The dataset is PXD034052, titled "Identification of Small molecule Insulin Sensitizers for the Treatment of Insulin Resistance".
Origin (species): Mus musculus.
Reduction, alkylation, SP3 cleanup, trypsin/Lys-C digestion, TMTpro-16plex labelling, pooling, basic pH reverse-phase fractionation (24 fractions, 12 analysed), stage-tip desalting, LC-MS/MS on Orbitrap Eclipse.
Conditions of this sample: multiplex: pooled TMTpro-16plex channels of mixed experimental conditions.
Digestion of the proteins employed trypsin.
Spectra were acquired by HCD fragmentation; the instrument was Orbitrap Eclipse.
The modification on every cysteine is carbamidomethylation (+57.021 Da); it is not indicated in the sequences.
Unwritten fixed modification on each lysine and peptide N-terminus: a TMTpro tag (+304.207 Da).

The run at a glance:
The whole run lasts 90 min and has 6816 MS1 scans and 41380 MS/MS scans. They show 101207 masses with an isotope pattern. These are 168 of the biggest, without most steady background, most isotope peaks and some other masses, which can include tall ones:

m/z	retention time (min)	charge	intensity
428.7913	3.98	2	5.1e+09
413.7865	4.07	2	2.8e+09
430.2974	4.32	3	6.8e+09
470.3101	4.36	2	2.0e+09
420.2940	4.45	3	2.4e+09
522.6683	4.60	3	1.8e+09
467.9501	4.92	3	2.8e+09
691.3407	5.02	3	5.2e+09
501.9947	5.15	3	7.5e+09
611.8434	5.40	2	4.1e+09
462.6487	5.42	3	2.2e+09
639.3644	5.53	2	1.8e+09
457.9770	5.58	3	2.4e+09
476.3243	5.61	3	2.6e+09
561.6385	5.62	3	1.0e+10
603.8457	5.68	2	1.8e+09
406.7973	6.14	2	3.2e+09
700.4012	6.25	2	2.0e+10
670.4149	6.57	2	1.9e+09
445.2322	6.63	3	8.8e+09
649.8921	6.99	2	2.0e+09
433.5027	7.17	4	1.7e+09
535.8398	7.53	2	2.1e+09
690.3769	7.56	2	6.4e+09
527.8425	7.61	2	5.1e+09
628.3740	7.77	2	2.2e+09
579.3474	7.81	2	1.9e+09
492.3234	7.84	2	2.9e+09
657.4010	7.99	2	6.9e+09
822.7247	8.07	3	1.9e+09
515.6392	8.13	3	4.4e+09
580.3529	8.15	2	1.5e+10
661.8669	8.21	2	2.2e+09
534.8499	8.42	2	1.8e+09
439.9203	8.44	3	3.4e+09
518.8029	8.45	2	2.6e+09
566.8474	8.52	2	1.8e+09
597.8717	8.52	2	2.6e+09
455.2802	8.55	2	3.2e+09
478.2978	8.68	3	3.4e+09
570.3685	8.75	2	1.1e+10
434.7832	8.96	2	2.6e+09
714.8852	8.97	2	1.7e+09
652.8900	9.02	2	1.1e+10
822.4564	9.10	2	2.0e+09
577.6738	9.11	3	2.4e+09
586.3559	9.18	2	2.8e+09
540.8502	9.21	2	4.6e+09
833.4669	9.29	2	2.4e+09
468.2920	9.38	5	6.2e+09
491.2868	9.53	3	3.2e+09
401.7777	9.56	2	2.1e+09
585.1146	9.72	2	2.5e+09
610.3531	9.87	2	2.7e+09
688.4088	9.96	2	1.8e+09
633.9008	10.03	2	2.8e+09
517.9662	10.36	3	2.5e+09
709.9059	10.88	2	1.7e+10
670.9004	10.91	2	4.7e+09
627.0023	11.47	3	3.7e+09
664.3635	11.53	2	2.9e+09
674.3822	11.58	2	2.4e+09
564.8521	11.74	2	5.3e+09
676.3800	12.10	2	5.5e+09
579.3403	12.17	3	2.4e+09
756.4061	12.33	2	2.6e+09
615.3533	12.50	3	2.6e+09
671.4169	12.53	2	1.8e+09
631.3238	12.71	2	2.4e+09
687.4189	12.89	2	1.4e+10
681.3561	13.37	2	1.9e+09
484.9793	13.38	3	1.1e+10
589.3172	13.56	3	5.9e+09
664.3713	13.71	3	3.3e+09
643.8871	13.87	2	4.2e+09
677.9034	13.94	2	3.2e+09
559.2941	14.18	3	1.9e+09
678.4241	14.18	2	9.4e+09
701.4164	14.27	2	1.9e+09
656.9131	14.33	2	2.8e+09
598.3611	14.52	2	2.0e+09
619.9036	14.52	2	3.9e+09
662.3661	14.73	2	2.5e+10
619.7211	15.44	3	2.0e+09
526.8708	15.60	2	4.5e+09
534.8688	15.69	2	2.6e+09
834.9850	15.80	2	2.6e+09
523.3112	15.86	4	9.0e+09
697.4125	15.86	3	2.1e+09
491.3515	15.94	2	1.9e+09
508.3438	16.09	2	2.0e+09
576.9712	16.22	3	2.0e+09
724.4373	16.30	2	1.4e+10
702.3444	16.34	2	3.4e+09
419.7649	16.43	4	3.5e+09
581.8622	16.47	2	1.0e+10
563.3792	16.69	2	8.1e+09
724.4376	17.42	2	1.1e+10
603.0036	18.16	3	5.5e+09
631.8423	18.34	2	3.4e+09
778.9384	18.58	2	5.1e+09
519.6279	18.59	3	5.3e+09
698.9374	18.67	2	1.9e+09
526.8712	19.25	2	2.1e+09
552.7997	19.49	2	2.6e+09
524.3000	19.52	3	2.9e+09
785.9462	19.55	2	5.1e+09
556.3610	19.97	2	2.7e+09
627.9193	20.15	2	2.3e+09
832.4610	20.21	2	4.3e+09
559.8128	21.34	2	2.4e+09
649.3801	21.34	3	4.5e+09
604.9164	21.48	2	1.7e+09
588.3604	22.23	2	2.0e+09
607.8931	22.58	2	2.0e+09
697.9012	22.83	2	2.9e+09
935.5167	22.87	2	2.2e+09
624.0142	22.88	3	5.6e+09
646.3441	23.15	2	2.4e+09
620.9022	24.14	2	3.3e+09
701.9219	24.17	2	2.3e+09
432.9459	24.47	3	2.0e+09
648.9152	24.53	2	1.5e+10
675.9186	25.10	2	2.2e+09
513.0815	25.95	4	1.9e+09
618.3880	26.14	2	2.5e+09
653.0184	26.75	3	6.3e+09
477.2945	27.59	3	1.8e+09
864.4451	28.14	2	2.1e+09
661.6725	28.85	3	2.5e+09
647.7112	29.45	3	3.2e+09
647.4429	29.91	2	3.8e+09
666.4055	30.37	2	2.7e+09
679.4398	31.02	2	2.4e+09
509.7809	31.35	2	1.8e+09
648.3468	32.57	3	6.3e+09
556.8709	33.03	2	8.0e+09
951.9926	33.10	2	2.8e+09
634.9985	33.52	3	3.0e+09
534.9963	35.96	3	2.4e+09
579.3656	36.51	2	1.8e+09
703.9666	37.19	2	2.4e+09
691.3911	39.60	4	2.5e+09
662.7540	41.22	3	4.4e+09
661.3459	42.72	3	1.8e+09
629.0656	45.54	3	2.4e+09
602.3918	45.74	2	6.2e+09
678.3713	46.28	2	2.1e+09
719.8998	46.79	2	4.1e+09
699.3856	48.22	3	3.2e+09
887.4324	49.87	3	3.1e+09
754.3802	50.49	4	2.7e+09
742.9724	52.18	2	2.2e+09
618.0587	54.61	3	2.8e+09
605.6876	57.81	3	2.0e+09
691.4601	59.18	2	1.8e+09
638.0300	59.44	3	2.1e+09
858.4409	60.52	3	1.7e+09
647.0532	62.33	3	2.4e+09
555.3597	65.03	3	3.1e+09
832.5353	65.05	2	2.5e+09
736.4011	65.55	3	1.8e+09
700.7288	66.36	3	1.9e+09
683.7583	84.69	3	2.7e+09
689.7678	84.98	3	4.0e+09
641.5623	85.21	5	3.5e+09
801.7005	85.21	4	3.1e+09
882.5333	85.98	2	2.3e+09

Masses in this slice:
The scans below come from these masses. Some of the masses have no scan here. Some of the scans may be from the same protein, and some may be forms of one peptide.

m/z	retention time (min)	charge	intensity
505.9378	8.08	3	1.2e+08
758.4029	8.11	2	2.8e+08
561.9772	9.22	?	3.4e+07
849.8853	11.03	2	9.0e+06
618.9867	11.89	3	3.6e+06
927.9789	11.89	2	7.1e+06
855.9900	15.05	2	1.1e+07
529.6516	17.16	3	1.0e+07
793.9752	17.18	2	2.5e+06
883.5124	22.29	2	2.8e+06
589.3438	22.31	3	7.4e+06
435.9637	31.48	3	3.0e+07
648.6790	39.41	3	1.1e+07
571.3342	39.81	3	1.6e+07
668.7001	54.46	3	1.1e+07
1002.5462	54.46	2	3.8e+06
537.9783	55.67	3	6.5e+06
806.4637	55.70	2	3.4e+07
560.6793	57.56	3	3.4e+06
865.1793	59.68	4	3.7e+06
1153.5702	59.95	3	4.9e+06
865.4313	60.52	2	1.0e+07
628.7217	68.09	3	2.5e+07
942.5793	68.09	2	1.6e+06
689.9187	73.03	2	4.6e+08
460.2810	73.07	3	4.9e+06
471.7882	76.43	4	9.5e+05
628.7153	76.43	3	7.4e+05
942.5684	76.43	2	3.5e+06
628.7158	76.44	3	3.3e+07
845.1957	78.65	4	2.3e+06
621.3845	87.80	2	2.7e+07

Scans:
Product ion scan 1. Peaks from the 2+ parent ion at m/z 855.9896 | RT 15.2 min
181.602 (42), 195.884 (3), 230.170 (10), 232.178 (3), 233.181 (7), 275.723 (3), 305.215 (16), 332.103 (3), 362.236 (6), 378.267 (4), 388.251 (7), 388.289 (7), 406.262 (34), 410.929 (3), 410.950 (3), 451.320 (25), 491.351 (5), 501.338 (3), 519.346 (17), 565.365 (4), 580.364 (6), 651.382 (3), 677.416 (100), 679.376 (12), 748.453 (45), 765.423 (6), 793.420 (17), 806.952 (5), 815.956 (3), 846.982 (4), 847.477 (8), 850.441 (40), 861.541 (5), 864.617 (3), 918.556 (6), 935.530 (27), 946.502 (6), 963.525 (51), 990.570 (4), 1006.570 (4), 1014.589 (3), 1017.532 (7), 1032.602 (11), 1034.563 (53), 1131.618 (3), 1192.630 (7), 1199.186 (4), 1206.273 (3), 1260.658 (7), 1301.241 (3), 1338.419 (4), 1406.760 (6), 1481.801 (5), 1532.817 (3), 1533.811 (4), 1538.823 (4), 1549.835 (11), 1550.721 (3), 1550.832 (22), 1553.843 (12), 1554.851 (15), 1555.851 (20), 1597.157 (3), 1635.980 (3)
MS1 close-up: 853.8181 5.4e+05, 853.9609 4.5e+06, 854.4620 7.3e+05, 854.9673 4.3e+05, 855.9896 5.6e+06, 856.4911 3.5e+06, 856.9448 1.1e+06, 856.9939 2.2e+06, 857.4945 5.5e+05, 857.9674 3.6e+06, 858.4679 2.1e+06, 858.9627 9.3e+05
Fragment matches: 451.320 [y1]; 580.364 [y2]; 677.416 [y3]; 748.453 [y4]; 861.541 [y5]; 918.556 [y6]; 1032.602 [y7]; 1192.630 [y8]; 406.262 [b1]; 519.346 [b2]; 679.376 [b3]; 793.420 [b4]; 850.441 [b5]; 963.525 [b6]; 1034.563 [b7]; 1131.618 [b8]; 1260.658 [b9]; 1014.589 [y7-H2O]; 501.338 [b2-H2O]; 946.502 [b6-NH3]; 1017.532 [b7-NH3]; 378.267 [a1]; 491.351 [a2]; 651.382 [a3]; 765.423 [a4]; 935.530 [a6]; 1006.570 [a7]; 846.982 [precursor-H2O++]; 847.477 [precursor-NH3++]; 332.103 [internal CNG]; 305.215 [tag ion]
Assignment: TICNGIAPEK
Confidence: confident, 99%
Next best: n/a
Protein: Bifunctional methylenetetrahydrofolate dehydrogenase/cyclohydrolase 2, mitochondrial (Mthfd2l, D3YZG8)

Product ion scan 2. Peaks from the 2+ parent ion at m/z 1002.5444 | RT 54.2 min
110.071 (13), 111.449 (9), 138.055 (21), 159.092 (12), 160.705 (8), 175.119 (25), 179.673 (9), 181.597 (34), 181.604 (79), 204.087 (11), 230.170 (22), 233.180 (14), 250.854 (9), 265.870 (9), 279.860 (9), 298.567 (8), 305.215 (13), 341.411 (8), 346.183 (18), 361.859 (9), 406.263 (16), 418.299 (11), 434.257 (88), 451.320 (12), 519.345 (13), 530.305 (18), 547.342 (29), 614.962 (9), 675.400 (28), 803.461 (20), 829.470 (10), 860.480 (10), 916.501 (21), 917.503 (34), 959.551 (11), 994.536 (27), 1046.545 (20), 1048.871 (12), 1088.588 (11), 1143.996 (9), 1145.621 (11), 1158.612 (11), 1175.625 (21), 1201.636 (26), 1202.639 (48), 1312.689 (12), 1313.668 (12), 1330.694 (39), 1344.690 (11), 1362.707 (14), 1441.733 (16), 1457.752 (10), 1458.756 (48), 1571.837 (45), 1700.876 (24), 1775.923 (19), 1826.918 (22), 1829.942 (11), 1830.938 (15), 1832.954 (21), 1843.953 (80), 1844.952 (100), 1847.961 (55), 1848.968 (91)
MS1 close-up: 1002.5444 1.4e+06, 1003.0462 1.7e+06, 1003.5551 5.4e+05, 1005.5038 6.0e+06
Fragment matches: 175.119 [y1]; 346.183 [y3]; 530.305 [y5]; 829.470 [y7]; 916.501 [y8]; 1201.636 [y11]; 1457.752 [y13]; 434.257 [b1]; 547.342 [b2]; 675.400 [b3]; 803.461 [b4]; 860.480 [b5]; 959.551 [b6]; 1088.588 [b7]; 1175.625 [b8]; 406.263 [a1]; 519.345 [a2]; 159.092 [W immonium]; 305.215 [tag ion]
Assignment: EIQQGVESWIALGNR
Confidence: confident, 99%
Next best: n/a
Protein: Bifunctional methylenetetrahydrofolate dehydrogenase/cyclohydrolase 2, mitochondrial (Mthfd2l, D3YZG8)

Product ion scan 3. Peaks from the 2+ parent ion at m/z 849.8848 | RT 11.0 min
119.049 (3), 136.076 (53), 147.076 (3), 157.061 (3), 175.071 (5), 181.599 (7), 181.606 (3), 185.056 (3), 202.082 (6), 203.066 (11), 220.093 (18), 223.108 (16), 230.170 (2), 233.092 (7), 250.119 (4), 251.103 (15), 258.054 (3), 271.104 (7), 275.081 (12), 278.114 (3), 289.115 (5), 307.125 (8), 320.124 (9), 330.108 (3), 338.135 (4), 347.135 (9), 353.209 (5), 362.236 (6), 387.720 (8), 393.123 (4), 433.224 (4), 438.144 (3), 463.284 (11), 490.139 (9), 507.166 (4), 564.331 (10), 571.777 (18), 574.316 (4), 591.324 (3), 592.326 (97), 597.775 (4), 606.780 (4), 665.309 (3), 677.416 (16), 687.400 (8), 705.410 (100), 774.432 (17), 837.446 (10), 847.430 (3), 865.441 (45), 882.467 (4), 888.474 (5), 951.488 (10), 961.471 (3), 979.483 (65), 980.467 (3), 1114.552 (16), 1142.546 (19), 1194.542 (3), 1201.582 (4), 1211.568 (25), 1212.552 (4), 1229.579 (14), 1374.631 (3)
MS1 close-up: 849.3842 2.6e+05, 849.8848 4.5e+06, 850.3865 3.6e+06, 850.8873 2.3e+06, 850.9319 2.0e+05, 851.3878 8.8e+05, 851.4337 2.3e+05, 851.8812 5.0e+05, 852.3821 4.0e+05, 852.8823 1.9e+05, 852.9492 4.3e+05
Fragment matches: 220.093 [y2]; 307.125 [y3]; 362.236 [b1]; 463.284 [b2]; 592.326 [b3]; 705.410 [b4]; 865.441 [b5]; 979.483 [b6]; 1142.546 [b7]; 1229.579 [b8]; 202.082 [y2-H2O]; 203.066 [y2-NH3]; 289.115 [y3-H2O]; 574.316 [b3-H2O]; 687.400 [b4-H2O]; 847.430 [b5-H2O]; 961.471 [b6-H2O]; 1211.568 [b8-H2O]; 1212.552 [b8-NH3]; 1374.631 [b9-H2O]; 564.331 [a3]; 677.416 [a4]; 837.446 [a5]; 951.488 [a6]; 1114.552 [a7]; 1201.582 [a8]; 147.076 [internal SS-CO]; 157.061 [internal SS-H2O]; 175.071 [internal SS]; 223.108 [internal YS-CO]; 233.092 [internal YS-H2O]; 250.119 [internal NY-CO]; 251.103 [internal YS]; 275.081 [internal CN]; 278.114 [internal NY]; 320.124 [internal SYS-H2O]; 338.135 [internal SYS]; 438.144 [internal CNY]; 136.076 [Y immonium]
Assignment: GTEICNYSYSSN
Confidence: confident, 99%
Next best: n/a
Protein: WD repeat domain phosphoinositide-interacting protein 1 (Wipi1, Q8R3E3)

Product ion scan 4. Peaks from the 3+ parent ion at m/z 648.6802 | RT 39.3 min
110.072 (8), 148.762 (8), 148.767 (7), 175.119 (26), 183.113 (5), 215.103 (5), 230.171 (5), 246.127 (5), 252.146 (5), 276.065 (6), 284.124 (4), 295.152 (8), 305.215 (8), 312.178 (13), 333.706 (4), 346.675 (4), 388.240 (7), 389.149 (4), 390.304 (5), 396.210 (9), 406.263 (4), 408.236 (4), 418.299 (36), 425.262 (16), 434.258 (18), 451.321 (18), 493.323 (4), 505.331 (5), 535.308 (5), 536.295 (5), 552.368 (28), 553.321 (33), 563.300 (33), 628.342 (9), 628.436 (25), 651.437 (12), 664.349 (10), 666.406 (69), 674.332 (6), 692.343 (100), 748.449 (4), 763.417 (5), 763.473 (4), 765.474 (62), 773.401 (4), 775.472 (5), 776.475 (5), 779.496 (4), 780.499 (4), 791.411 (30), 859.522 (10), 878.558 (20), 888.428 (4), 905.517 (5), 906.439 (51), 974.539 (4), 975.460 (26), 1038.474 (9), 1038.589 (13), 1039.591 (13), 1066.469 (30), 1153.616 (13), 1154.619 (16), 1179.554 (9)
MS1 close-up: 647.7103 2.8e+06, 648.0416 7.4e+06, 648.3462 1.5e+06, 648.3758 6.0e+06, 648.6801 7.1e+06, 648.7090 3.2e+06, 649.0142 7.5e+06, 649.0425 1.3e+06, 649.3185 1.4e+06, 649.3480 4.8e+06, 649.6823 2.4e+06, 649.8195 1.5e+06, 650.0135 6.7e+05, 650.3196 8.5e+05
Fragment matches: 175.119 [y1]; 312.178 [y2]; 425.262 [y3]; 553.321 [y4]; 666.406 [y5]; 333.706 [y5++]; 765.474 [y6]; 878.558 [y7]; 1038.589 [y8]; 1153.616 [y9]; 434.258 [b1]; 563.300 [b2]; 692.343 [b3]; 791.411 [b4]; 906.439 [b5]; 1066.469 [b6]; 1179.554 [b7]; 295.152 [y2-NH3]; 408.236 [y3-NH3]; 536.295 [y4-NH3]; 748.449 [y6-NH3]; 674.332 [b3-H2O]; 773.401 [b4-H2O]; 888.428 [b5-H2O]; 406.263 [a1]; 535.308 [a2]; 664.349 [a3]; 763.417 [a4]; 1038.474 [a6]; 215.103 [internal VD]; 276.065 [internal DC]; 389.149 [internal DCL]; 110.072 [H immonium]; 305.215 [tag ion]; 1039.591 [y8 13C]; 1154.619 [y9 13C]
Assignment: EEEVDCLVLQLHR
Confidence: confident, 99%
Next best: n/a
Protein: MIF4G domain-containing protein (Mif4gd, Q3UBZ5)

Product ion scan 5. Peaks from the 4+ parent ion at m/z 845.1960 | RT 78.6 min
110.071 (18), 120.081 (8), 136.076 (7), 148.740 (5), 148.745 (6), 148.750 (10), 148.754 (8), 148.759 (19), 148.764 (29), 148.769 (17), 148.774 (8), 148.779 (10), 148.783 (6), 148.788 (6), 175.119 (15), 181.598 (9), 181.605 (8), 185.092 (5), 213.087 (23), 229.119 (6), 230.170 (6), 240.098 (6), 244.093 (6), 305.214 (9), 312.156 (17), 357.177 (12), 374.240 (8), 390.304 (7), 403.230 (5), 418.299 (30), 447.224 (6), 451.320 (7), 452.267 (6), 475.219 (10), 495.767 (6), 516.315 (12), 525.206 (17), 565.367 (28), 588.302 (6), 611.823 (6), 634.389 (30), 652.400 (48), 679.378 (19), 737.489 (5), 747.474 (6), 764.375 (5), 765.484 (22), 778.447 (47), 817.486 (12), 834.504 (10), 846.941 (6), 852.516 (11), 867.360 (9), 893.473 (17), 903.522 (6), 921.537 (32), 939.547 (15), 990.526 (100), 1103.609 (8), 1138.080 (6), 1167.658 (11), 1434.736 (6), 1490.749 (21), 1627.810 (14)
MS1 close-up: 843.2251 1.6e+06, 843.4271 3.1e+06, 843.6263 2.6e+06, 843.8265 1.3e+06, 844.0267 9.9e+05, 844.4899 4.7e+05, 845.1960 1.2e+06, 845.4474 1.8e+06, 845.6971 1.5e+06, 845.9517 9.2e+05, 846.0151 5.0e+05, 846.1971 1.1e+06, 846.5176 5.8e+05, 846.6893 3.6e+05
Fragment matches: 175.119 [y1]; 403.230 [y3]; 516.315 [y4]; 679.378 [y5]; 778.447 [y6]; 893.473 [y7]; 990.526 [y8]; 495.767 [y8++]; 1103.609 [y9]; 1490.749 [y13]; 1627.810 [y14]; 418.299 [b1]; 565.367 [b2]; 652.400 [b3]; 765.484 [b4]; 852.516 [b5]; 939.547 [b6]; 1167.658 [b8]; 1138.080 [b18++]; 634.389 [b3-H2O]; 747.474 [b4-H2O]; 834.504 [b5-H2O]; 921.537 [b6-H2O]; 390.304 [a1]; 737.489 [a4]; 185.092 [internal PD-CO]; 213.087 [internal PD]; 229.119 [internal VE]; 244.093 [internal DQ]; 312.156 [internal PDV]; 357.177 [internal VEQ]; 475.219 [internal PDVY]; 588.302 [internal PDVYI]; 110.071 [H immonium]; 120.081 [F immonium]; 136.076 [Y immonium]; 305.214 [tag ion]
Assignment: LFSLSSVEQLDQVHGSNEIPDVYIVER
Confidence: confident, 99%
Next best: n/a
Protein: WD repeat domain phosphoinositide-interacting protein 1 (Wipi1, Q8R3E3)

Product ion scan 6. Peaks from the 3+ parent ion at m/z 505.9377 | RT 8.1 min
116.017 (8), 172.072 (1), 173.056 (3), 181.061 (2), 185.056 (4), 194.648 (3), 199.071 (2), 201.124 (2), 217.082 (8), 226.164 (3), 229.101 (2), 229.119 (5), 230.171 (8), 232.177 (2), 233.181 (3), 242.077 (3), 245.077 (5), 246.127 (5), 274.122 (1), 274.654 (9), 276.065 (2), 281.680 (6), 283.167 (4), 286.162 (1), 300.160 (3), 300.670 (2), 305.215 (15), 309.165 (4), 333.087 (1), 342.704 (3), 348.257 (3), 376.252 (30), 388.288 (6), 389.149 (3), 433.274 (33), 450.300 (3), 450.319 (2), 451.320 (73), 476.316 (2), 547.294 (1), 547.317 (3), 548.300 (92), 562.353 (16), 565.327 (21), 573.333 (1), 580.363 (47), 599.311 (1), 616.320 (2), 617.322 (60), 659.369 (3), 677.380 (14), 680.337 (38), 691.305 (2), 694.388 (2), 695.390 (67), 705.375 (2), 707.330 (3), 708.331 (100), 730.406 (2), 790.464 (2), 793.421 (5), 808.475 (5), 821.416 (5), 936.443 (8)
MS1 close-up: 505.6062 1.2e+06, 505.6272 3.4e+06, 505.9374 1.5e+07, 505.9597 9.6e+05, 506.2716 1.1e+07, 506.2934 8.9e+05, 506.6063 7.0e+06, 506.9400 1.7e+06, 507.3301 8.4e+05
Fragment matches: 451.320 [y1]; 226.164 [y1++]; 580.363 [y2]; 695.390 [y3]; 808.475 [y4]; 376.252 [b1]; 433.274 [b2]; 548.300 [b3]; 708.331 [b4]; 821.416 [b5]; 936.443 [b6]; 562.353 [y2-H2O]; 281.680 [y2-H2O++]; 677.380 [y3-H2O]; 790.464 [y4-H2O]; 348.257 [a1]; 680.337 [a4]; 793.421 [a5]; 173.056 [internal GD]; 201.124 [internal LD-CO]; 217.082 [internal DE-CO]; 229.119 [internal LD]; 245.077 [internal DE]; 246.127 [internal CL-CO]; 274.122 [internal CL]; 276.065 [internal DC]; 333.087 [internal GDC]; 389.149 [internal DCL]; 305.215 [tag ion]
Assignment: AGDCLDEK
Confidence: confident, 99%
Next best: n/a
Protein: Leucine-rich repeat-containing protein 59 (Lrrc59, Q922Q8)

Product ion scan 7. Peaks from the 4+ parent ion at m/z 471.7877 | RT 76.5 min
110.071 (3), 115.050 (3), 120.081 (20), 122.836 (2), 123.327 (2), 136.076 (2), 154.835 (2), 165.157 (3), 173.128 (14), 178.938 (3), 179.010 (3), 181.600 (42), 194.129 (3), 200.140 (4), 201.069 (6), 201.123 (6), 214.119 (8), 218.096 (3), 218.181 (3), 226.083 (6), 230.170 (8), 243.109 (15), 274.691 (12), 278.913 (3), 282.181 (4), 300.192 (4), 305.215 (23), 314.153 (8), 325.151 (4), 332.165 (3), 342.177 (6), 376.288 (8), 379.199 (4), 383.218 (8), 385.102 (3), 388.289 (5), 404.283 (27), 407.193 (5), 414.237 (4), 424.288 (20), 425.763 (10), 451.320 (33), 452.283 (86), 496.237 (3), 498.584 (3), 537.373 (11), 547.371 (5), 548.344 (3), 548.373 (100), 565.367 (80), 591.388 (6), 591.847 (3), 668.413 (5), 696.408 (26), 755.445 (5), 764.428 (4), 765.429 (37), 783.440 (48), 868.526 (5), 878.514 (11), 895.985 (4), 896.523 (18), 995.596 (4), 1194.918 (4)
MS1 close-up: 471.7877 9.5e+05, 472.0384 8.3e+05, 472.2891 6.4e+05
Fragment matches: 451.320 [y1]; 548.373 [y2]; 274.691 [y2++]; 452.283 [b1]; 565.367 [b2]; 696.408 [b3]; 783.440 [b4]; 896.523 [b5]; 995.596 [b6]; 765.429 [b4-H2O]; 878.514 [b5-H2O]; 424.288 [a1]; 537.373 [a2]; 668.413 [a3]; 755.445 [a4]; 868.526 [a5]; 173.128 [internal SL-CO]; 201.123 [internal SL]; 214.119 [internal VN]; 243.109 [internal NQ]; 282.181 [internal SLV-H2O]; 300.192 [internal SLV]; 314.153 [internal LMS-H2O]; 332.165 [internal LMS]; 342.177 [internal VNQ]; 414.237 [internal SLVN]; 120.081 [F immonium]; 305.215 [tag ion]
Assignment: FLMSLVNQVPK
Confidence: confident, 99%
Next best: n/a
Protein: Eukaryotic translation initiation factor 3 subunit F (Eif3f, Q9DCH4)

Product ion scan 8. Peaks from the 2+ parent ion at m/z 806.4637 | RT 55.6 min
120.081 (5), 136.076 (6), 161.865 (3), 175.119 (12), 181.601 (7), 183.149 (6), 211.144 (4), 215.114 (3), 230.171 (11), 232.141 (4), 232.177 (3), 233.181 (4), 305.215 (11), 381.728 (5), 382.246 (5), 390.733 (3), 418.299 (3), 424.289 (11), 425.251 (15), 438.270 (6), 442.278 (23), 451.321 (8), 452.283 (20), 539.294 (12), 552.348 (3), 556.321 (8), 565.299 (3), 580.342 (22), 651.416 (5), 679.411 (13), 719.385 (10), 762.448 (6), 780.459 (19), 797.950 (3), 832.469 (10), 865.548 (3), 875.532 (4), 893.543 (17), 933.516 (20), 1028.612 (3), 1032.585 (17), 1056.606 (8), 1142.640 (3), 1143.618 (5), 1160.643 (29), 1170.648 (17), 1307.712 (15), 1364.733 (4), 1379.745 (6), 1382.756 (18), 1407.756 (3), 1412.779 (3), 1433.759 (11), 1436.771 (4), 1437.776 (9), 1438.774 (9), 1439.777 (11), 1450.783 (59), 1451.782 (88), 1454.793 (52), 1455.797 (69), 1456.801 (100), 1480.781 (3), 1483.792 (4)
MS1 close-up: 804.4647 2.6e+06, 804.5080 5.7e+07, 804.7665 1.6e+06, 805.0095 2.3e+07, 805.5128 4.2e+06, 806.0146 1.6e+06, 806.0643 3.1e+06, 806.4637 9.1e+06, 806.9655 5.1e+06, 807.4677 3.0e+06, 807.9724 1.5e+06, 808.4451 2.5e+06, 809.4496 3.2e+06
Fragment matches: 175.119 [y1]; 232.141 [y2]; 442.278 [y4]; 556.321 [y5]; 719.385 [y6]; 832.469 [y7]; 933.516 [y8]; 1032.585 [y9]; 1160.643 [y10]; 452.283 [b1]; 580.342 [b2]; 679.411 [b3]; 780.459 [b4]; 893.543 [b5]; 1056.606 [b6]; 1170.648 [b7]; 215.114 [y2-NH3]; 425.251 [y4-NH3]; 539.294 [y5-NH3]; 1142.640 [y10-H2O]; 1143.618 [y10-NH3]; 762.448 [b4-H2O]; 875.532 [b5-H2O]; 424.289 [a1]; 552.348 [a2]; 651.416 [a3]; 865.548 [a5]; 1028.612 [a6]; 797.950 [precursor-NH3++]; 120.081 [F immonium]; 136.076 [Y immonium]; 305.215 [tag ion]
Assignment: FQVTLYNPLGR
Confidence: confident, 99%
Next best: n/a
Protein: Lysosomal alpha-mannosidase (Man2b1, O09159)

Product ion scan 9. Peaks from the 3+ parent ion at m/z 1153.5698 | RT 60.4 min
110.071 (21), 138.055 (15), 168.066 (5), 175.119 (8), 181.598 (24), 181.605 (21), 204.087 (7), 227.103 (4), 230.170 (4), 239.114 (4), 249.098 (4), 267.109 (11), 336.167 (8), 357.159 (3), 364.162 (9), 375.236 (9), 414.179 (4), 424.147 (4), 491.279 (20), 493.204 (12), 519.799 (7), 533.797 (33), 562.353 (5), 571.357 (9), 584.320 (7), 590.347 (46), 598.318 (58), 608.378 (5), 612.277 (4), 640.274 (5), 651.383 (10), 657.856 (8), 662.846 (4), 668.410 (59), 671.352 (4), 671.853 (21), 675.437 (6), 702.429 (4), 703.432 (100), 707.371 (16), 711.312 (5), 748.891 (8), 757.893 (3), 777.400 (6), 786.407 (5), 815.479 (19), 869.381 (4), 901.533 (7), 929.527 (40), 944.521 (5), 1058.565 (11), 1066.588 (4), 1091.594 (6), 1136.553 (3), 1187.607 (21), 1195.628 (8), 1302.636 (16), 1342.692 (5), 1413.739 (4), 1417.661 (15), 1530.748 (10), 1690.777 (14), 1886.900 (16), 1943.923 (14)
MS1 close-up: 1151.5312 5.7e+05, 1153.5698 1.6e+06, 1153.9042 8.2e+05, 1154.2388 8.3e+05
Fragment matches: 175.119 [y1]; 375.236 [y3]; 571.357 [y5]; 668.410 [y6]; 815.479 [y7]; 944.521 [y8]; 1058.565 [y9]; 1187.607 [y10]; 1302.636 [y11]; 1417.661 [y12]; 1530.748 [y13]; 1690.777 [y14]; 1886.900 [y16]; 1943.923 [y17]; 491.279 [b2]; 590.347 [b3]; 703.432 [b4]; 929.527 [b6]; 1066.588 [b7]; 533.797 [b7++]; 1195.628 [b8]; 598.318 [b8++]; 1342.692 [b9]; 671.853 [b9++]; 1413.739 [b10]; 707.371 [b10++]; 757.893 [b11++]; 786.407 [b12++]; 651.383 [y6-NH3]; 662.846 [b9-H2O++]; 748.891 [b11-H2O++]; 777.400 [b12-H2O++]; 562.353 [a3]; 675.437 [a4]; 901.533 [a6]; 227.103 [internal PE]; 239.114 [internal EH-CO]; 249.098 [internal EH-H2O]; 267.109 [internal EH]; 357.159 [internal PVC]; 364.162 [internal PEH]; 414.179 [internal HEF]; 493.204 [internal PEHE]; 640.274 [internal PEHEF]; 711.312 [internal PEHEFA]; 110.071 [H immonium]
Assignment: GEVIPEHEFATGPVCLDDENEFPPVSIR isolated at M+1
Confidence: confident, 99%
Next best: n/a
Protein: a variant or close relative of WD repeat domain phosphoinositide-interacting protein 1 (Wipi1, Q8R3E3)

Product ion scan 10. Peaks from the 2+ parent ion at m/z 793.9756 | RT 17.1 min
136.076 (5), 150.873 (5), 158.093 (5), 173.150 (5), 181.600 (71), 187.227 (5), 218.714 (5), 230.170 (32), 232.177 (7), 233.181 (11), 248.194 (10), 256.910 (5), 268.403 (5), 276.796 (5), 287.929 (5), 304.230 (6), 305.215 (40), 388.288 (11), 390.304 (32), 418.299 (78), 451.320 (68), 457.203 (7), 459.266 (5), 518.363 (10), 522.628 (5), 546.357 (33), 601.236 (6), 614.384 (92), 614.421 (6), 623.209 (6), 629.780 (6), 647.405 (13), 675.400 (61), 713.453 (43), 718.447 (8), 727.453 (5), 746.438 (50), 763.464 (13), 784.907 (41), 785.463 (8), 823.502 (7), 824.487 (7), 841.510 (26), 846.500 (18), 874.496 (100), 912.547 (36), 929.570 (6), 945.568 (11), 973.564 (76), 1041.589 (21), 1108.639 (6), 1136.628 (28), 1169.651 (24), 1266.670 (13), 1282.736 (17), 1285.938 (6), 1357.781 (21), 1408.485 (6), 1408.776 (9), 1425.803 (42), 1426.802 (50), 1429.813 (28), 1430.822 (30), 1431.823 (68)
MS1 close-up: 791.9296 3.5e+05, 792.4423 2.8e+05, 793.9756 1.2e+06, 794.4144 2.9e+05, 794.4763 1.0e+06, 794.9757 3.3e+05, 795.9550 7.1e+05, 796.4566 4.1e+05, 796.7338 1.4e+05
Fragment matches: 451.320 [y1]; 614.384 [y2]; 713.453 [y3]; 841.510 [y4]; 912.547 [y5]; 1041.589 [y6]; 1169.651 [y7]; 418.299 [b1]; 546.357 [b2]; 675.400 [b3]; 746.438 [b4]; 874.496 [b5]; 973.564 [b6]; 1136.628 [b7]; 823.502 [y4-H2O]; 824.487 [y4-NH3]; 390.304 [a1]; 518.363 [a2]; 647.405 [a3]; 718.447 [a4]; 846.500 [a5]; 945.568 [a6]; 1108.639 [a7]; 785.463 [precursor-NH3++]; 457.203 [internal QEAQ]; 136.076 [Y immonium]; 305.215 [tag ion]
Assignment: LQEAQVYK
Confidence: confident, 99%
Next best: n/a
Protein: Tetratricopeptide repeat protein 9C (Ttc9c, Q810A3)

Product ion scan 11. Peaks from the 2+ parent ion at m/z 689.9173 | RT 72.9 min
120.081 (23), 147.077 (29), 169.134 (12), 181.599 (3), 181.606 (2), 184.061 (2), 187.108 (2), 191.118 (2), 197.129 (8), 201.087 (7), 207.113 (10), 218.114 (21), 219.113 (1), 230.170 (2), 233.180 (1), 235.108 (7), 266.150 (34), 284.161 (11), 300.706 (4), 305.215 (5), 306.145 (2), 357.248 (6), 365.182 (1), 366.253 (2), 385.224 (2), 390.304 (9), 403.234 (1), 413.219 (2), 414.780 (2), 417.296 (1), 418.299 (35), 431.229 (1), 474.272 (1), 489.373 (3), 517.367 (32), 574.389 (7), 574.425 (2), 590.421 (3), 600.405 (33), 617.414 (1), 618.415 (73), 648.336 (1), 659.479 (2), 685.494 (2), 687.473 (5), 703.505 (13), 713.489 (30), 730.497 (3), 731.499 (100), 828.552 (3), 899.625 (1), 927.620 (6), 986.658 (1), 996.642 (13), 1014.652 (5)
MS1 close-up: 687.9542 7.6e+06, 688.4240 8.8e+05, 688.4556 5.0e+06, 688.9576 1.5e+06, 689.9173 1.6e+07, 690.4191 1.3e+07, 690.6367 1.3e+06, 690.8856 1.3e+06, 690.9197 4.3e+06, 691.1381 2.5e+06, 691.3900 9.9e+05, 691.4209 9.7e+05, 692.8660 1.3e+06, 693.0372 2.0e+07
Fragment matches: 147.077 [y1]; 218.114 [y2]; 365.182 [y3]; 648.336 [y6]; 418.299 [b1]; 517.367 [b2]; 618.415 [b3]; 731.499 [b4]; 828.552 [b5]; 927.620 [b6]; 1014.652 [b7]; 201.087 [y2-NH3]; 600.405 [b3-H2O]; 713.489 [b4-H2O]; 996.642 [b7-H2O]; 390.304 [a1]; 489.373 [a2]; 590.421 [a3]; 703.505 [a4]; 899.625 [a6]; 986.658 [a7]; 169.134 [internal PV-CO]; 187.108 [internal VS]; 191.118 [internal FA-CO]; 197.129 [internal PV]; 207.113 [internal SF-CO]; 219.113 [internal FA]; 235.108 [internal SF]; 266.150 [internal PVS-H2O]; 284.161 [internal PVS]; 306.145 [internal SFA]; 431.229 [internal PVSF]; 120.081 [F immonium]; 305.215 [tag ion]
Assignment: LVTLPVSFAQ
Confidence: confident, 99%
Next best: n/a
Protein: Leucine-rich repeat-containing protein 59 (Lrrc59, Q922Q8)

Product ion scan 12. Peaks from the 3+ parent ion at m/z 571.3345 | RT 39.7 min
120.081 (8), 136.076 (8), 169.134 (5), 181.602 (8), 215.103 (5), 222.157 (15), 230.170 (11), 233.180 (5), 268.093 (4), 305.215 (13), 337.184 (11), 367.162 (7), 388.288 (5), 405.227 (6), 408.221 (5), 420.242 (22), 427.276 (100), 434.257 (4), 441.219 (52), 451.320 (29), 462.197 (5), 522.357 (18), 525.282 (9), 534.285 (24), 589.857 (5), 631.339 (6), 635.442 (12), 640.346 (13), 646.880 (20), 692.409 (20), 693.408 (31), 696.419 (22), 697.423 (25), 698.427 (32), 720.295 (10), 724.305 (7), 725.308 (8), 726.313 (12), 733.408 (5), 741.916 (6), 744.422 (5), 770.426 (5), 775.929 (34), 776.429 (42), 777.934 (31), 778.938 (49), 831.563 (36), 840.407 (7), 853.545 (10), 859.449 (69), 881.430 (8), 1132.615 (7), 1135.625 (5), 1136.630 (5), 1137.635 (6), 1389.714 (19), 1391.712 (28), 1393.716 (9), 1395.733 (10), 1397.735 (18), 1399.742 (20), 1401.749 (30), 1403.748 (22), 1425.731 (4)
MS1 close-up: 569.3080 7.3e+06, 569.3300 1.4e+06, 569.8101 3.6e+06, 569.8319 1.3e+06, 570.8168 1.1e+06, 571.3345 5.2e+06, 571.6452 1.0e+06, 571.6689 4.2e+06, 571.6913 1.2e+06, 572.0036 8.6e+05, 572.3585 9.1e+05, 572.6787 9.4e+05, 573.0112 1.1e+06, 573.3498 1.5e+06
Fragment matches: 451.320 [y1]; 522.357 [y2]; 635.442 [y3]; 831.563 [y5]; 589.857 [y8++]; 646.880 [y9++]; 420.242 [b1]; 534.285 [b2]; 631.339 [b3]; 744.422 [b4]; 881.430 [b5]; 305.215 [tag ion]
Assignment: DNPLDPVLAK with a sodium ion in place of a proton (+21.982 Da); the site is not settled
Confidence: probable, 90%
Next best: n/a
Protein: Leucine-rich repeat-containing protein 59 (Lrrc59, Q922Q8)

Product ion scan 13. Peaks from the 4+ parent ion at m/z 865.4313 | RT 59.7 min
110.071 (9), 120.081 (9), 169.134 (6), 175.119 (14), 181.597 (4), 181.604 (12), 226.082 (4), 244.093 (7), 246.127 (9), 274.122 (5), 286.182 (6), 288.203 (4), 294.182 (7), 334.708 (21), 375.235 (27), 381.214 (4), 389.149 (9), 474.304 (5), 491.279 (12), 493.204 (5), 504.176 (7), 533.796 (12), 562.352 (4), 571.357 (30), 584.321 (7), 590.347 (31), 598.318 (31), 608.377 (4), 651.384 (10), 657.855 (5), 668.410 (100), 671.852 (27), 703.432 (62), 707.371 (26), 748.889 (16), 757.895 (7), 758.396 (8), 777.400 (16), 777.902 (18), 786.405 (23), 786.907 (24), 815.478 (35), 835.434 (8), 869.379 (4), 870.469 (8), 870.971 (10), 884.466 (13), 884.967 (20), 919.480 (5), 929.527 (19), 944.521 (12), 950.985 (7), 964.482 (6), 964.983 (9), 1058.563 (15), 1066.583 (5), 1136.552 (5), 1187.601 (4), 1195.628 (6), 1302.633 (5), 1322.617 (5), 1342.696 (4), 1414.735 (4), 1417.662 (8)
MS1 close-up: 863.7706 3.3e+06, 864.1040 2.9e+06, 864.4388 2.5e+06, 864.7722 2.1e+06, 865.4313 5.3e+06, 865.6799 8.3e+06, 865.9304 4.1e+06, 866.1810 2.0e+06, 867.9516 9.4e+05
Fragment matches: 175.119 [y1]; 288.203 [y2]; 375.235 [y3]; 474.304 [y4]; 571.357 [y5]; 286.182 [y5++]; 668.410 [y6]; 334.708 [y6++]; 815.478 [y7]; 944.521 [y8]; 1058.563 [y9]; 1187.601 [y10]; 1302.633 [y11]; 1417.662 [y12]; 491.279 [b2]; 590.347 [b3]; 703.432 [b4]; 929.527 [b6]; 1066.583 [b7]; 533.796 [b7++]; 1195.628 [b8]; 598.318 [b8++]; 1342.696 [b9]; 671.852 [b9++]; 707.371 [b10++]; 757.895 [b11++]; 786.405 [b12++]; 884.466 [b14++]; 964.482 [b15++]; 651.384 [y6-NH3]; 748.889 [b11-H2O++]; 777.400 [b12-H2O++]; 562.352 [a3]; 226.082 [internal EN-H2O]; 244.093 [internal EN]; 246.127 [internal CL-CO]; 274.122 [internal CL]; 294.182 [internal PPV]; 381.214 [internal PPVS]; 389.149 [internal CLD]; 493.204 [internal PEHE]; 504.176 [internal CLDD]; 110.071 [H immonium]; 120.081 [F immonium]; 758.396 [b11++ 13C]; 777.902 [b12-H2O++ 13C]; 786.907 [b12++ 13C]; 884.967 [b14++ 13C]; 964.983 [b15++ 13C]
Assignment: GEVIPEHEFATGPVCLDDENEFPPVSIR isolated at M+1
Confidence: confident, 99%
Next best: n/a
Protein: a variant or close relative of WD repeat domain phosphoinositide-interacting protein 1 (Wipi1, Q8R3E3)

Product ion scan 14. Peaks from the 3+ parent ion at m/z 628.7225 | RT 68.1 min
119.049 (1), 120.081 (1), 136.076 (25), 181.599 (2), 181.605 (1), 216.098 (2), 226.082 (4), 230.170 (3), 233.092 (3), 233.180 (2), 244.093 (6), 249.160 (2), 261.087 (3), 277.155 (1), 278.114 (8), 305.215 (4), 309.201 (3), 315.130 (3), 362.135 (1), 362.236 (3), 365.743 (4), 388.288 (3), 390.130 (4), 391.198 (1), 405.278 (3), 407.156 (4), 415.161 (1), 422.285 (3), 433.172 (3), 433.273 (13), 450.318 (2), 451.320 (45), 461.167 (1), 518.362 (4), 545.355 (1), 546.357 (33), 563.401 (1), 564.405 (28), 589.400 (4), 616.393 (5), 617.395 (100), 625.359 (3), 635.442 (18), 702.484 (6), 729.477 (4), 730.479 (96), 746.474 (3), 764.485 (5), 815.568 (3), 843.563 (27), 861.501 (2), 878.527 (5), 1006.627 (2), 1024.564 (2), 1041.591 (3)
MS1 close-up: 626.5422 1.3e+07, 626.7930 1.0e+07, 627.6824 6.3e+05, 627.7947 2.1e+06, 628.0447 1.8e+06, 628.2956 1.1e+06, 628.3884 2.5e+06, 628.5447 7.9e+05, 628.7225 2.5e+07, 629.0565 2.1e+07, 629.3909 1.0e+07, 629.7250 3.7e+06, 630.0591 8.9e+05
Fragment matches: 451.320 [y1]; 564.405 [y2]; 635.442 [y3]; 764.485 [y4]; 878.527 [y5]; 1041.591 [y6]; 362.236 [b1]; 433.273 [b2]; 546.357 [b3]; 617.395 [b4]; 730.479 [b5]; 843.563 [b6]; 1006.627 [b7]; 746.474 [y4-H2O]; 861.501 [y5-NH3]; 1024.564 [y6-NH3]; 405.278 [a2]; 518.362 [a3]; 589.400 [a4]; 702.484 [a5]; 815.568 [a6]; 216.098 [internal NE-CO]; 226.082 [internal NE-H2O]; 244.093 [internal NE]; 249.160 [internal IY-CO]; 277.155 [internal IY]; 278.114 [internal YN]; 315.130 [internal NEA]; 391.198 [internal IYN]; 407.156 [internal YNE]; 136.076 [Y immonium]; 305.215 [tag ion]
Assignment: GALALIYNEALK
Confidence: confident, 99%
Next best: n/a
Protein: Protein S100-A6 (S100a6, P14069)

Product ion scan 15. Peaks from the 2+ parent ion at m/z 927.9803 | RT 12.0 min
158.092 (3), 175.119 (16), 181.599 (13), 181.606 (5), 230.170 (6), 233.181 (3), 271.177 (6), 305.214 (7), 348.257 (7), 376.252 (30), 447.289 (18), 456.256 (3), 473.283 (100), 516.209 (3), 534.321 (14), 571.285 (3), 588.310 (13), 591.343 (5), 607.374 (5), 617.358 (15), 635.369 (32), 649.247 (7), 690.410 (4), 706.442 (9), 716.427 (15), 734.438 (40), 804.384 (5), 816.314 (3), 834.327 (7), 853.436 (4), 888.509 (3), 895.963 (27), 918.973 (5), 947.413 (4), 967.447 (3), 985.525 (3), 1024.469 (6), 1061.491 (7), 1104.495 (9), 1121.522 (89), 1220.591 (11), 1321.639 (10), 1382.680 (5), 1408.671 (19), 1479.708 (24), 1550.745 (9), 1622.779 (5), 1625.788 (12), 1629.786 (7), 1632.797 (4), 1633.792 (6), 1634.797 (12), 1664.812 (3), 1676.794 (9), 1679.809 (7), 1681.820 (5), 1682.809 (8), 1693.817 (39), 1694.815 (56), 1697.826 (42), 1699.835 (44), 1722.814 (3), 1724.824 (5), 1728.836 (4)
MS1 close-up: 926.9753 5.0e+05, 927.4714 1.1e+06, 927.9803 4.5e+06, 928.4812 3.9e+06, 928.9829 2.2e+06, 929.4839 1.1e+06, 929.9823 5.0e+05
Fragment matches: 175.119 [y1]; 473.283 [y5]; 588.310 [y6]; 804.384 [y8]; 967.447 [y9]; 1024.469 [y10]; 1121.522 [y11]; 1220.591 [y12]; 1321.639 [y13]; 1408.671 [y14]; 1479.708 [y15]; 376.252 [b1]; 447.289 [b2]; 534.321 [b3]; 635.369 [b4]; 734.438 [b5]; 888.509 [b7]; 1382.680 [b11]; 158.092 [y1-NH3]; 271.177 [y2-NH3]; 456.256 [y5-NH3]; 571.285 [y6-NH3]; 1104.495 [y11-NH3]; 617.358 [b4-H2O]; 716.427 [b5-H2O]; 348.257 [a1]; 607.374 [a4]; 706.442 [a5]; 918.973 [precursor-H2O++]; 649.247 [internal PGYSED]; 305.214 [tag ion]
Assignment: AASTVPGYSEDGGALR
Confidence: confident, 99%
Next best: n/a
Protein: WD repeat domain phosphoinositide-interacting protein 1 (Wipi1, Q8R3E3)

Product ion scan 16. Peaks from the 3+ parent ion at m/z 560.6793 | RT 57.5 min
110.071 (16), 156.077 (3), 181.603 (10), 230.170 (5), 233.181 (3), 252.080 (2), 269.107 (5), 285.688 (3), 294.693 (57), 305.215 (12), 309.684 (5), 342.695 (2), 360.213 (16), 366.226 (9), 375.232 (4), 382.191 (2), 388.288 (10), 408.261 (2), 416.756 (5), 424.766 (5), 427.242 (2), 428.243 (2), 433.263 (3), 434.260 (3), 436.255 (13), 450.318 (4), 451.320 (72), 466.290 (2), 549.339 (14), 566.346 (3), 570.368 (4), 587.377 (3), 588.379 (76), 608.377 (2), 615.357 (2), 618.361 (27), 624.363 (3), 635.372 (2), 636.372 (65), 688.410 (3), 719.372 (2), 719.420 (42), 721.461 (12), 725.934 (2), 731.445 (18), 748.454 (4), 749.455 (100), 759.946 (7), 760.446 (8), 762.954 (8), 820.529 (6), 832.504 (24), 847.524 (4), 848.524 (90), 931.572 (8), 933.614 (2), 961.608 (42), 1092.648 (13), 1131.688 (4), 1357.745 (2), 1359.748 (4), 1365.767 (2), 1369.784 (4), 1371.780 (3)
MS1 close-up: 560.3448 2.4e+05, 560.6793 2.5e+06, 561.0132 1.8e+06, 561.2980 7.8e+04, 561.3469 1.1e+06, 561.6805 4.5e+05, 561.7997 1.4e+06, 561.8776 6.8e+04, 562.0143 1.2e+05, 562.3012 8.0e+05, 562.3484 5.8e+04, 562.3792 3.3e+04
Fragment matches: 451.320 [y1]; 588.379 [y2]; 294.693 [y2++]; 719.420 [y3]; 360.213 [y3++]; 832.504 [y4]; 416.756 [y4++]; 931.572 [y5]; 466.290 [y5++]; 1131.688 [y7]; 566.346 [y7++]; 436.255 [b1]; 549.339 [b2]; 636.372 [b3]; 749.455 [b4]; 848.524 [b5]; 961.608 [b6]; 1092.648 [b7]; 615.357 [b8++]; 570.368 [y2-H2O]; 618.361 [b3-H2O]; 731.445 [b4-H2O]; 408.261 [a1]; 608.377 [a3]; 721.461 [a4]; 820.529 [a5]; 933.614 [a6]; 269.107 [internal MH]; 382.191 [internal LMH]; 110.071 [H immonium]; 305.215 [tag ion]
Assignment: MLSLVLMHK
Confidence: confident, 99%
Next best: n/a
Protein: Serine/threonine-protein kinase mTOR (Mtor, Q9JLN9)

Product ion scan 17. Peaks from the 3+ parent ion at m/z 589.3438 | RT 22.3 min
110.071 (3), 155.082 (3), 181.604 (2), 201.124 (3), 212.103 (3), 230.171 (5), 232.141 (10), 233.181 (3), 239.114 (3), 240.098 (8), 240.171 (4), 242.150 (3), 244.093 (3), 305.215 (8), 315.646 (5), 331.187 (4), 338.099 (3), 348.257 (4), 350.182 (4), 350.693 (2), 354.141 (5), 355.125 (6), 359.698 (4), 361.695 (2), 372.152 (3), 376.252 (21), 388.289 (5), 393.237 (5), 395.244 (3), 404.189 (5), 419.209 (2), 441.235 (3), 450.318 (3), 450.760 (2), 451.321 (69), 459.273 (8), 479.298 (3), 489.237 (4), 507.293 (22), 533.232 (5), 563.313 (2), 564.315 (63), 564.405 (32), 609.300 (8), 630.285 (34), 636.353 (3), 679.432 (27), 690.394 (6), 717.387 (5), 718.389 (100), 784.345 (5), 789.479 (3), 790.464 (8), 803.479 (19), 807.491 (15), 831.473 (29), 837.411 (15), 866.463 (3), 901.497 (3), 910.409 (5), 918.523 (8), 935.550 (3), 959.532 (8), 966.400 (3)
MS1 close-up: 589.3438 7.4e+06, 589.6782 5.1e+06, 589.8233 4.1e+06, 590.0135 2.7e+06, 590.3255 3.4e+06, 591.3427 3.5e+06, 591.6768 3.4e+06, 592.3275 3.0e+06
Fragment matches: 451.321 [y1]; 564.405 [y2]; 679.432 [y3]; 807.491 [y4]; 935.550 [y5]; 376.252 [b1]; 507.293 [b2]; 564.315 [b3]; 718.389 [b5]; 831.473 [b6]; 959.532 [b7]; 789.479 [y4-H2O]; 790.464 [y4-NH3]; 395.244 [y4-H2O++]; 918.523 [y5-NH3]; 459.273 [y5-H2O++]; 348.257 [a1]; 479.298 [a2]; 690.394 [a5]; 803.479 [a6]; 155.082 [internal GP]; 212.103 [internal GPG]; 242.150 [internal IQ]; 244.093 [internal QD]; 372.152 [internal QQD]; 305.215 [tag ion]
Assignment: AMGPGIQQDIK
Confidence: confident, 99%
Next best: n/a
Protein: Serine/threonine-protein kinase mTOR (Mtor, Q9JLN9)

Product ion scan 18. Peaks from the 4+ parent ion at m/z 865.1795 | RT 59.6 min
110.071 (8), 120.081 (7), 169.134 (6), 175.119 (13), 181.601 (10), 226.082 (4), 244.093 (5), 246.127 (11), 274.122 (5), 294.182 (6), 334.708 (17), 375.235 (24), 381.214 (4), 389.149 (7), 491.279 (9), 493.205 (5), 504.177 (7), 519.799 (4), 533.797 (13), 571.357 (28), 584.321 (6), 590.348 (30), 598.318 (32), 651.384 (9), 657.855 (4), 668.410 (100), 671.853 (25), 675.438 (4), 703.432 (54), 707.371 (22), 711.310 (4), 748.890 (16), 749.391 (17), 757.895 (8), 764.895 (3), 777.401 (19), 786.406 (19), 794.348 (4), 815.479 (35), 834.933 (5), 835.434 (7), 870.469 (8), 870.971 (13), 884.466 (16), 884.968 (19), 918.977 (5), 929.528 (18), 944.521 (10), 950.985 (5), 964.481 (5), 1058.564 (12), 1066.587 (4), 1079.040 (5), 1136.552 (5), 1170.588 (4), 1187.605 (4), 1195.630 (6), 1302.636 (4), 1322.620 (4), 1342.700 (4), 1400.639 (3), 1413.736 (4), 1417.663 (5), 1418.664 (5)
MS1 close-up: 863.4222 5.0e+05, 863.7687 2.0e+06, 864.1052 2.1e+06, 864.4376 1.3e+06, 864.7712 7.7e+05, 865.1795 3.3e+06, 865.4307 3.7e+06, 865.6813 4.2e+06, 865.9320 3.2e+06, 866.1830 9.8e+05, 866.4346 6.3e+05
Fragment matches: 175.119 [y1]; 375.235 [y3]; 571.357 [y5]; 668.410 [y6]; 334.708 [y6++]; 815.479 [y7]; 944.521 [y8]; 1058.564 [y9]; 1187.605 [y10]; 1302.636 [y11]; 1417.663 [y12]; 491.279 [b2]; 590.348 [b3]; 703.432 [b4]; 929.528 [b6]; 1066.587 [b7]; 533.797 [b7++]; 1195.630 [b8]; 598.318 [b8++]; 1342.700 [b9]; 671.853 [b9++]; 1413.736 [b10]; 707.371 [b10++]; 757.895 [b11++]; 786.406 [b12++]; 834.933 [b13++]; 884.466 [b14++]; 964.481 [b15++]; 651.384 [y6-NH3]; 1170.588 [y10-NH3]; 1400.639 [y12-NH3]; 748.890 [b11-H2O++]; 777.401 [b12-H2O++]; 675.438 [a4]; 226.082 [internal EN-H2O]; 244.093 [internal EN]; 246.127 [internal CL-CO]; 274.122 [internal CL]; 294.182 [internal PPV]; 381.214 [internal PPVS]; 389.149 [internal CLD]; 493.205 [internal PEHE]; 504.177 [internal CLDD]; 711.310 [internal PEHEFA]; 110.071 [H immonium]; 120.081 [F immonium]; 749.391 [b11-H2O++ 13C]; 835.434 [b13++ 13C]; 884.968 [b14++ 13C]; 1418.664 [y12 13C]
Assignment: GEVIPEHEFATGPVCLDDENEFPPVSIR
Confidence: confident, 99%
Next best: n/a
Protein: a variant or close relative of WD repeat domain phosphoinositide-interacting protein 1 (Wipi1, Q8R3E3)

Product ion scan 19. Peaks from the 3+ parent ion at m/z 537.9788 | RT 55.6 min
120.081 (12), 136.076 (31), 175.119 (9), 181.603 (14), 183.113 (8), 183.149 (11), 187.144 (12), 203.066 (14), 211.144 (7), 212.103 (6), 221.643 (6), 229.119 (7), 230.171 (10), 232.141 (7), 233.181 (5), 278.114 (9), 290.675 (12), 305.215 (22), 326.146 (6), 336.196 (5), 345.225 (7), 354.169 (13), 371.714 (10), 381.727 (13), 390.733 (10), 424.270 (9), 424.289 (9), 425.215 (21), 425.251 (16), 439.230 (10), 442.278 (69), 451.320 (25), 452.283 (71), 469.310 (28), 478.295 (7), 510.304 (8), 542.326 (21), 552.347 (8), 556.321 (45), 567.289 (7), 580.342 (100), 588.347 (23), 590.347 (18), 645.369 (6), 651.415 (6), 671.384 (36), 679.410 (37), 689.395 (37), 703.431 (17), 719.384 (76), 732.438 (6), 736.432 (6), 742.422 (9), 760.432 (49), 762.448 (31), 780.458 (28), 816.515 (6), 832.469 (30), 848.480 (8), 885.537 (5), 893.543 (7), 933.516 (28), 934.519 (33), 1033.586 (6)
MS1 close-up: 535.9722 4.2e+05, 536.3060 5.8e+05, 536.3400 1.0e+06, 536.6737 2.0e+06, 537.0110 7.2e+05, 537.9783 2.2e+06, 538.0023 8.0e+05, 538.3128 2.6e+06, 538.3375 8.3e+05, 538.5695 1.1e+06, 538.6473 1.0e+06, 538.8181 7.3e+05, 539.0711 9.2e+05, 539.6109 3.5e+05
Same neutral mass as scan 8, in a different charge state and at about the same time. Shared peaks include that scan's b5, y1, y2, y4, y5, y6, y7 and y8.
Fragment matches: 175.119 [y1]; 232.141 [y2]; 345.225 [y3]; 442.278 [y4]; 221.643 [y4++]; 556.321 [y5]; 719.384 [y6]; 832.469 [y7]; 933.516 [y8]; 452.283 [b1]; 580.342 [b2]; 679.410 [b3]; 780.458 [b4]; 893.543 [b5]; 424.270 [y4-H2O]; 425.251 [y4-NH3]; 762.448 [b4-H2O]; 424.289 [a1]; 552.347 [a2]; 651.415 [a3]; 183.149 [internal PL-CO]; 211.144 [internal PL]; 212.103 [internal NP]; 278.114 [internal YN]; 120.081 [F immonium]; 136.076 [Y immonium]; 305.215 [tag ion]; 934.519 [y8 13C]
Assignment: FQVTLYNPLGR
Confidence: confident, 99%
Next best: n/a
Protein: Lysosomal alpha-mannosidase (Man2b1, O09159)

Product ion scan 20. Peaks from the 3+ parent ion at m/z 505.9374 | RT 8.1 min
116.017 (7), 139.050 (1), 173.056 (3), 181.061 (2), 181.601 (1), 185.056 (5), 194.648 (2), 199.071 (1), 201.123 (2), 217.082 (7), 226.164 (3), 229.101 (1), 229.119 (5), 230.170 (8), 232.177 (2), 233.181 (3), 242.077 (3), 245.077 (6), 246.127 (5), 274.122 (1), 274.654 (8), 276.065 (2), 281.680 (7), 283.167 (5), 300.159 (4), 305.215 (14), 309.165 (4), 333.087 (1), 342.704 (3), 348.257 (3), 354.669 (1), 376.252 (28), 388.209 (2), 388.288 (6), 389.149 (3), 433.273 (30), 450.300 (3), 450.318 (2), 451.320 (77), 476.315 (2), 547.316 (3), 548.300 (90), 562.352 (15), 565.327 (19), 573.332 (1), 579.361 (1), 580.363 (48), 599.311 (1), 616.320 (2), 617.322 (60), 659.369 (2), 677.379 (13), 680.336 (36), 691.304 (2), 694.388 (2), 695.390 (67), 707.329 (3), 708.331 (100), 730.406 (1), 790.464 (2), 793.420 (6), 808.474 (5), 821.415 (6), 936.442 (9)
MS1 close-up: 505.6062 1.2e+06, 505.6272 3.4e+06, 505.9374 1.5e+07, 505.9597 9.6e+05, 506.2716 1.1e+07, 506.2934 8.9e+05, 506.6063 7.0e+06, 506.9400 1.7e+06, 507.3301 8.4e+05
The same precursor as scan 6 and at about the same time. Recurring here: that scan's b4, b5, b6, y1, y1++, y2, y3 and y4.
Fragment matches: 451.320 [y1]; 226.164 [y1++]; 580.363 [y2]; 695.390 [y3]; 808.474 [y4]; 376.252 [b1]; 433.273 [b2]; 548.300 [b3]; 708.331 [b4]; 821.415 [b5]; 936.442 [b6]; 562.352 [y2-H2O]; 281.680 [y2-H2O++]; 677.379 [y3-H2O]; 790.464 [y4-H2O]; 348.257 [a1]; 680.336 [a4]; 793.420 [a5]; 173.056 [internal GD]; 201.123 [internal LD-CO]; 217.082 [internal DE-CO]; 229.119 [internal LD]; 245.077 [internal DE]; 246.127 [internal CL-CO]; 274.122 [internal CL]; 276.065 [internal DC]; 333.087 [internal GDC]; 389.149 [internal DCL]; 305.215 [tag ion]
Assignment: AGDCLDEK
Confidence: confident, 99%
Next best: n/a
Protein: Leucine-rich repeat-containing protein 59 (Lrrc59, Q922Q8)

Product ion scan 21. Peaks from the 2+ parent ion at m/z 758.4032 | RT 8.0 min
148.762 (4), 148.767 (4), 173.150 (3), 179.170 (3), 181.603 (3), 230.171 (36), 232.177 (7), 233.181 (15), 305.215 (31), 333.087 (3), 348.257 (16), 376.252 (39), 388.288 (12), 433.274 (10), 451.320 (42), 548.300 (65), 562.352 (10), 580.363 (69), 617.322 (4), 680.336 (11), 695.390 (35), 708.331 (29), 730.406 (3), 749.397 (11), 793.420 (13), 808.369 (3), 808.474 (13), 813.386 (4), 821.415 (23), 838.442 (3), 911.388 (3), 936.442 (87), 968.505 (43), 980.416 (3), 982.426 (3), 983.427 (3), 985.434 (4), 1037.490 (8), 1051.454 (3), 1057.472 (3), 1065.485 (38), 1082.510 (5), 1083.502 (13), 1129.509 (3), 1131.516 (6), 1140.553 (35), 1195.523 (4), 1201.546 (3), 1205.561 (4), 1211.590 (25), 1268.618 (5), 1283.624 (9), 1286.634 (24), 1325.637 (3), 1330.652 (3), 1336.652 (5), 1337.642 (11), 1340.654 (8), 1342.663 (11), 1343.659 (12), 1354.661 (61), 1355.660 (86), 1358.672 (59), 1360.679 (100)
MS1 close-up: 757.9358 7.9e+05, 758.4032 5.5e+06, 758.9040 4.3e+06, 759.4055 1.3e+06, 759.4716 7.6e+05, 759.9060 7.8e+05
Same neutral mass as scan 6, at another charge and at about the same time. Recurring here: scan 6's b3, b4, b5, b6, y1, y2, y3 and y4.
Fragment matches: 451.320 [y1]; 580.363 [y2]; 695.390 [y3]; 808.474 [y4]; 968.505 [y5]; 1140.553 [y7]; 376.252 [b1]; 433.274 [b2]; 548.300 [b3]; 708.331 [b4]; 821.415 [b5]; 936.442 [b6]; 1065.485 [b7]; 562.352 [y2-H2O]; 348.257 [a1]; 680.336 [a4]; 793.420 [a5]; 1037.490 [a7]; 749.397 [precursor-H2O++]; 333.087 [internal GDC]; 305.215 [tag ion]
Assignment: AGDCLDEK
Confidence: confident, 99%
Next best: n/a
Protein: Leucine-rich repeat-containing protein 59 (Lrrc59, Q922Q8)

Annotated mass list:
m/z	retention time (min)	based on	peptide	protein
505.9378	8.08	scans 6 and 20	AGDCLDEK	Lrrc59
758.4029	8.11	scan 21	AGDCLDEK	Lrrc59
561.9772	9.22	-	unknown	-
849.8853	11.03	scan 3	GTEICNYSYSSN	Wipi1
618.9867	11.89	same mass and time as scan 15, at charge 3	AASTVPGYSEDGGALR	Wipi1
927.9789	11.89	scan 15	AASTVPGYSEDGGALR	Wipi1
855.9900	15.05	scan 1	TICNGIAPEK	Mthfd2l
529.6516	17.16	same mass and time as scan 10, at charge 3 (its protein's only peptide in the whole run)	LQEAQVYK	Ttc9c (rests on one peptide)
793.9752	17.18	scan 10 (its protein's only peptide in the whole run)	LQEAQVYK	Ttc9c (rests on one peptide)
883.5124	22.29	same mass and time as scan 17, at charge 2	AMGPGIQQDIK	Mtor
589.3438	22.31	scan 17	AMGPGIQQDIK	Mtor
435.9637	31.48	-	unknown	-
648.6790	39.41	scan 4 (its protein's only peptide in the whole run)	EEEVDCLVLQLHR	Mif4gd (rests on one peptide)
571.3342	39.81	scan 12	DNPLDPVLAK with a sodium ion in place of a proton (+21.982 Da); the site is not settled	Lrrc59
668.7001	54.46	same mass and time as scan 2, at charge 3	EIQQGVESWIALGNR	Mthfd2l
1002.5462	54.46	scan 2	EIQQGVESWIALGNR	Mthfd2l
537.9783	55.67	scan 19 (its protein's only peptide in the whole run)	FQVTLYNPLGR	Man2b1 (rests on one peptide)
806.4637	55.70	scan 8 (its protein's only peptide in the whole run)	FQVTLYNPLGR	Man2b1 (rests on one peptide)
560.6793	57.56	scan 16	MLSLVLMHK	Mtor
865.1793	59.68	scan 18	GEVIPEHEFATGPVCLDDENEFPPVSIR	a variant or close relative of Wipi1
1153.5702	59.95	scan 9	GEVIPEHEFATGPVCLDDENEFPPVSIR isolated at M+1	a variant or close relative of Wipi1
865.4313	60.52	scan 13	GEVIPEHEFATGPVCLDDENEFPPVSIR isolated at M+1	a variant or close relative of Wipi1
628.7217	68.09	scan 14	GALALIYNEALK	S100a6
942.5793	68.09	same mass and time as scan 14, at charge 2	GALALIYNEALK	S100a6
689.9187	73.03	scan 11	LVTLPVSFAQ	Lrrc59
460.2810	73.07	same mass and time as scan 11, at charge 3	LVTLPVSFAQ	Lrrc59
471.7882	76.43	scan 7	FLMSLVNQVPK	Eif3f
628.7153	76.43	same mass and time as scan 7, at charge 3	FLMSLVNQVPK	Eif3f
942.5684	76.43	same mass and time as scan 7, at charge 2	FLMSLVNQVPK	Eif3f
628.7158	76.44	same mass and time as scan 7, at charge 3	FLMSLVNQVPK	Eif3f
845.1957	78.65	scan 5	LFSLSSVEQLDQVHGSNEIPDVYIVER	Wipi1
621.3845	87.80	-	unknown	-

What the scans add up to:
- Scans 1 and 2: 2 peptides of Bifunctional methylenetetrahydrofolate dehydrogenase/cyclohydrolase 2, mitochondrial (Mthfd2l, D3YZG8). These scans cover residues 57-71 and 148-157 of its 338 residues.
- Scans 3, 5, 9, 13, 15 and 18: 4 peptides of WD repeat domain phosphoinositide-interacting protein 1 (Wipi1, Q8R3E3) or of its close relatives.
- Scans 6, 11, 12, 20 and 21: 3 peptides of Leucine-rich repeat-containing protein 59 (Lrrc59, Q922Q8). These scans cover residues 97-106, 117-126 and 128-135 of its 307 residues.
- Scans 16 and 17: 2 peptides of Serine/threonine-protein kinase mTOR (Mtor, Q9JLN9). These scans cover residues 492-502 and 542-550 of its 2549 residues.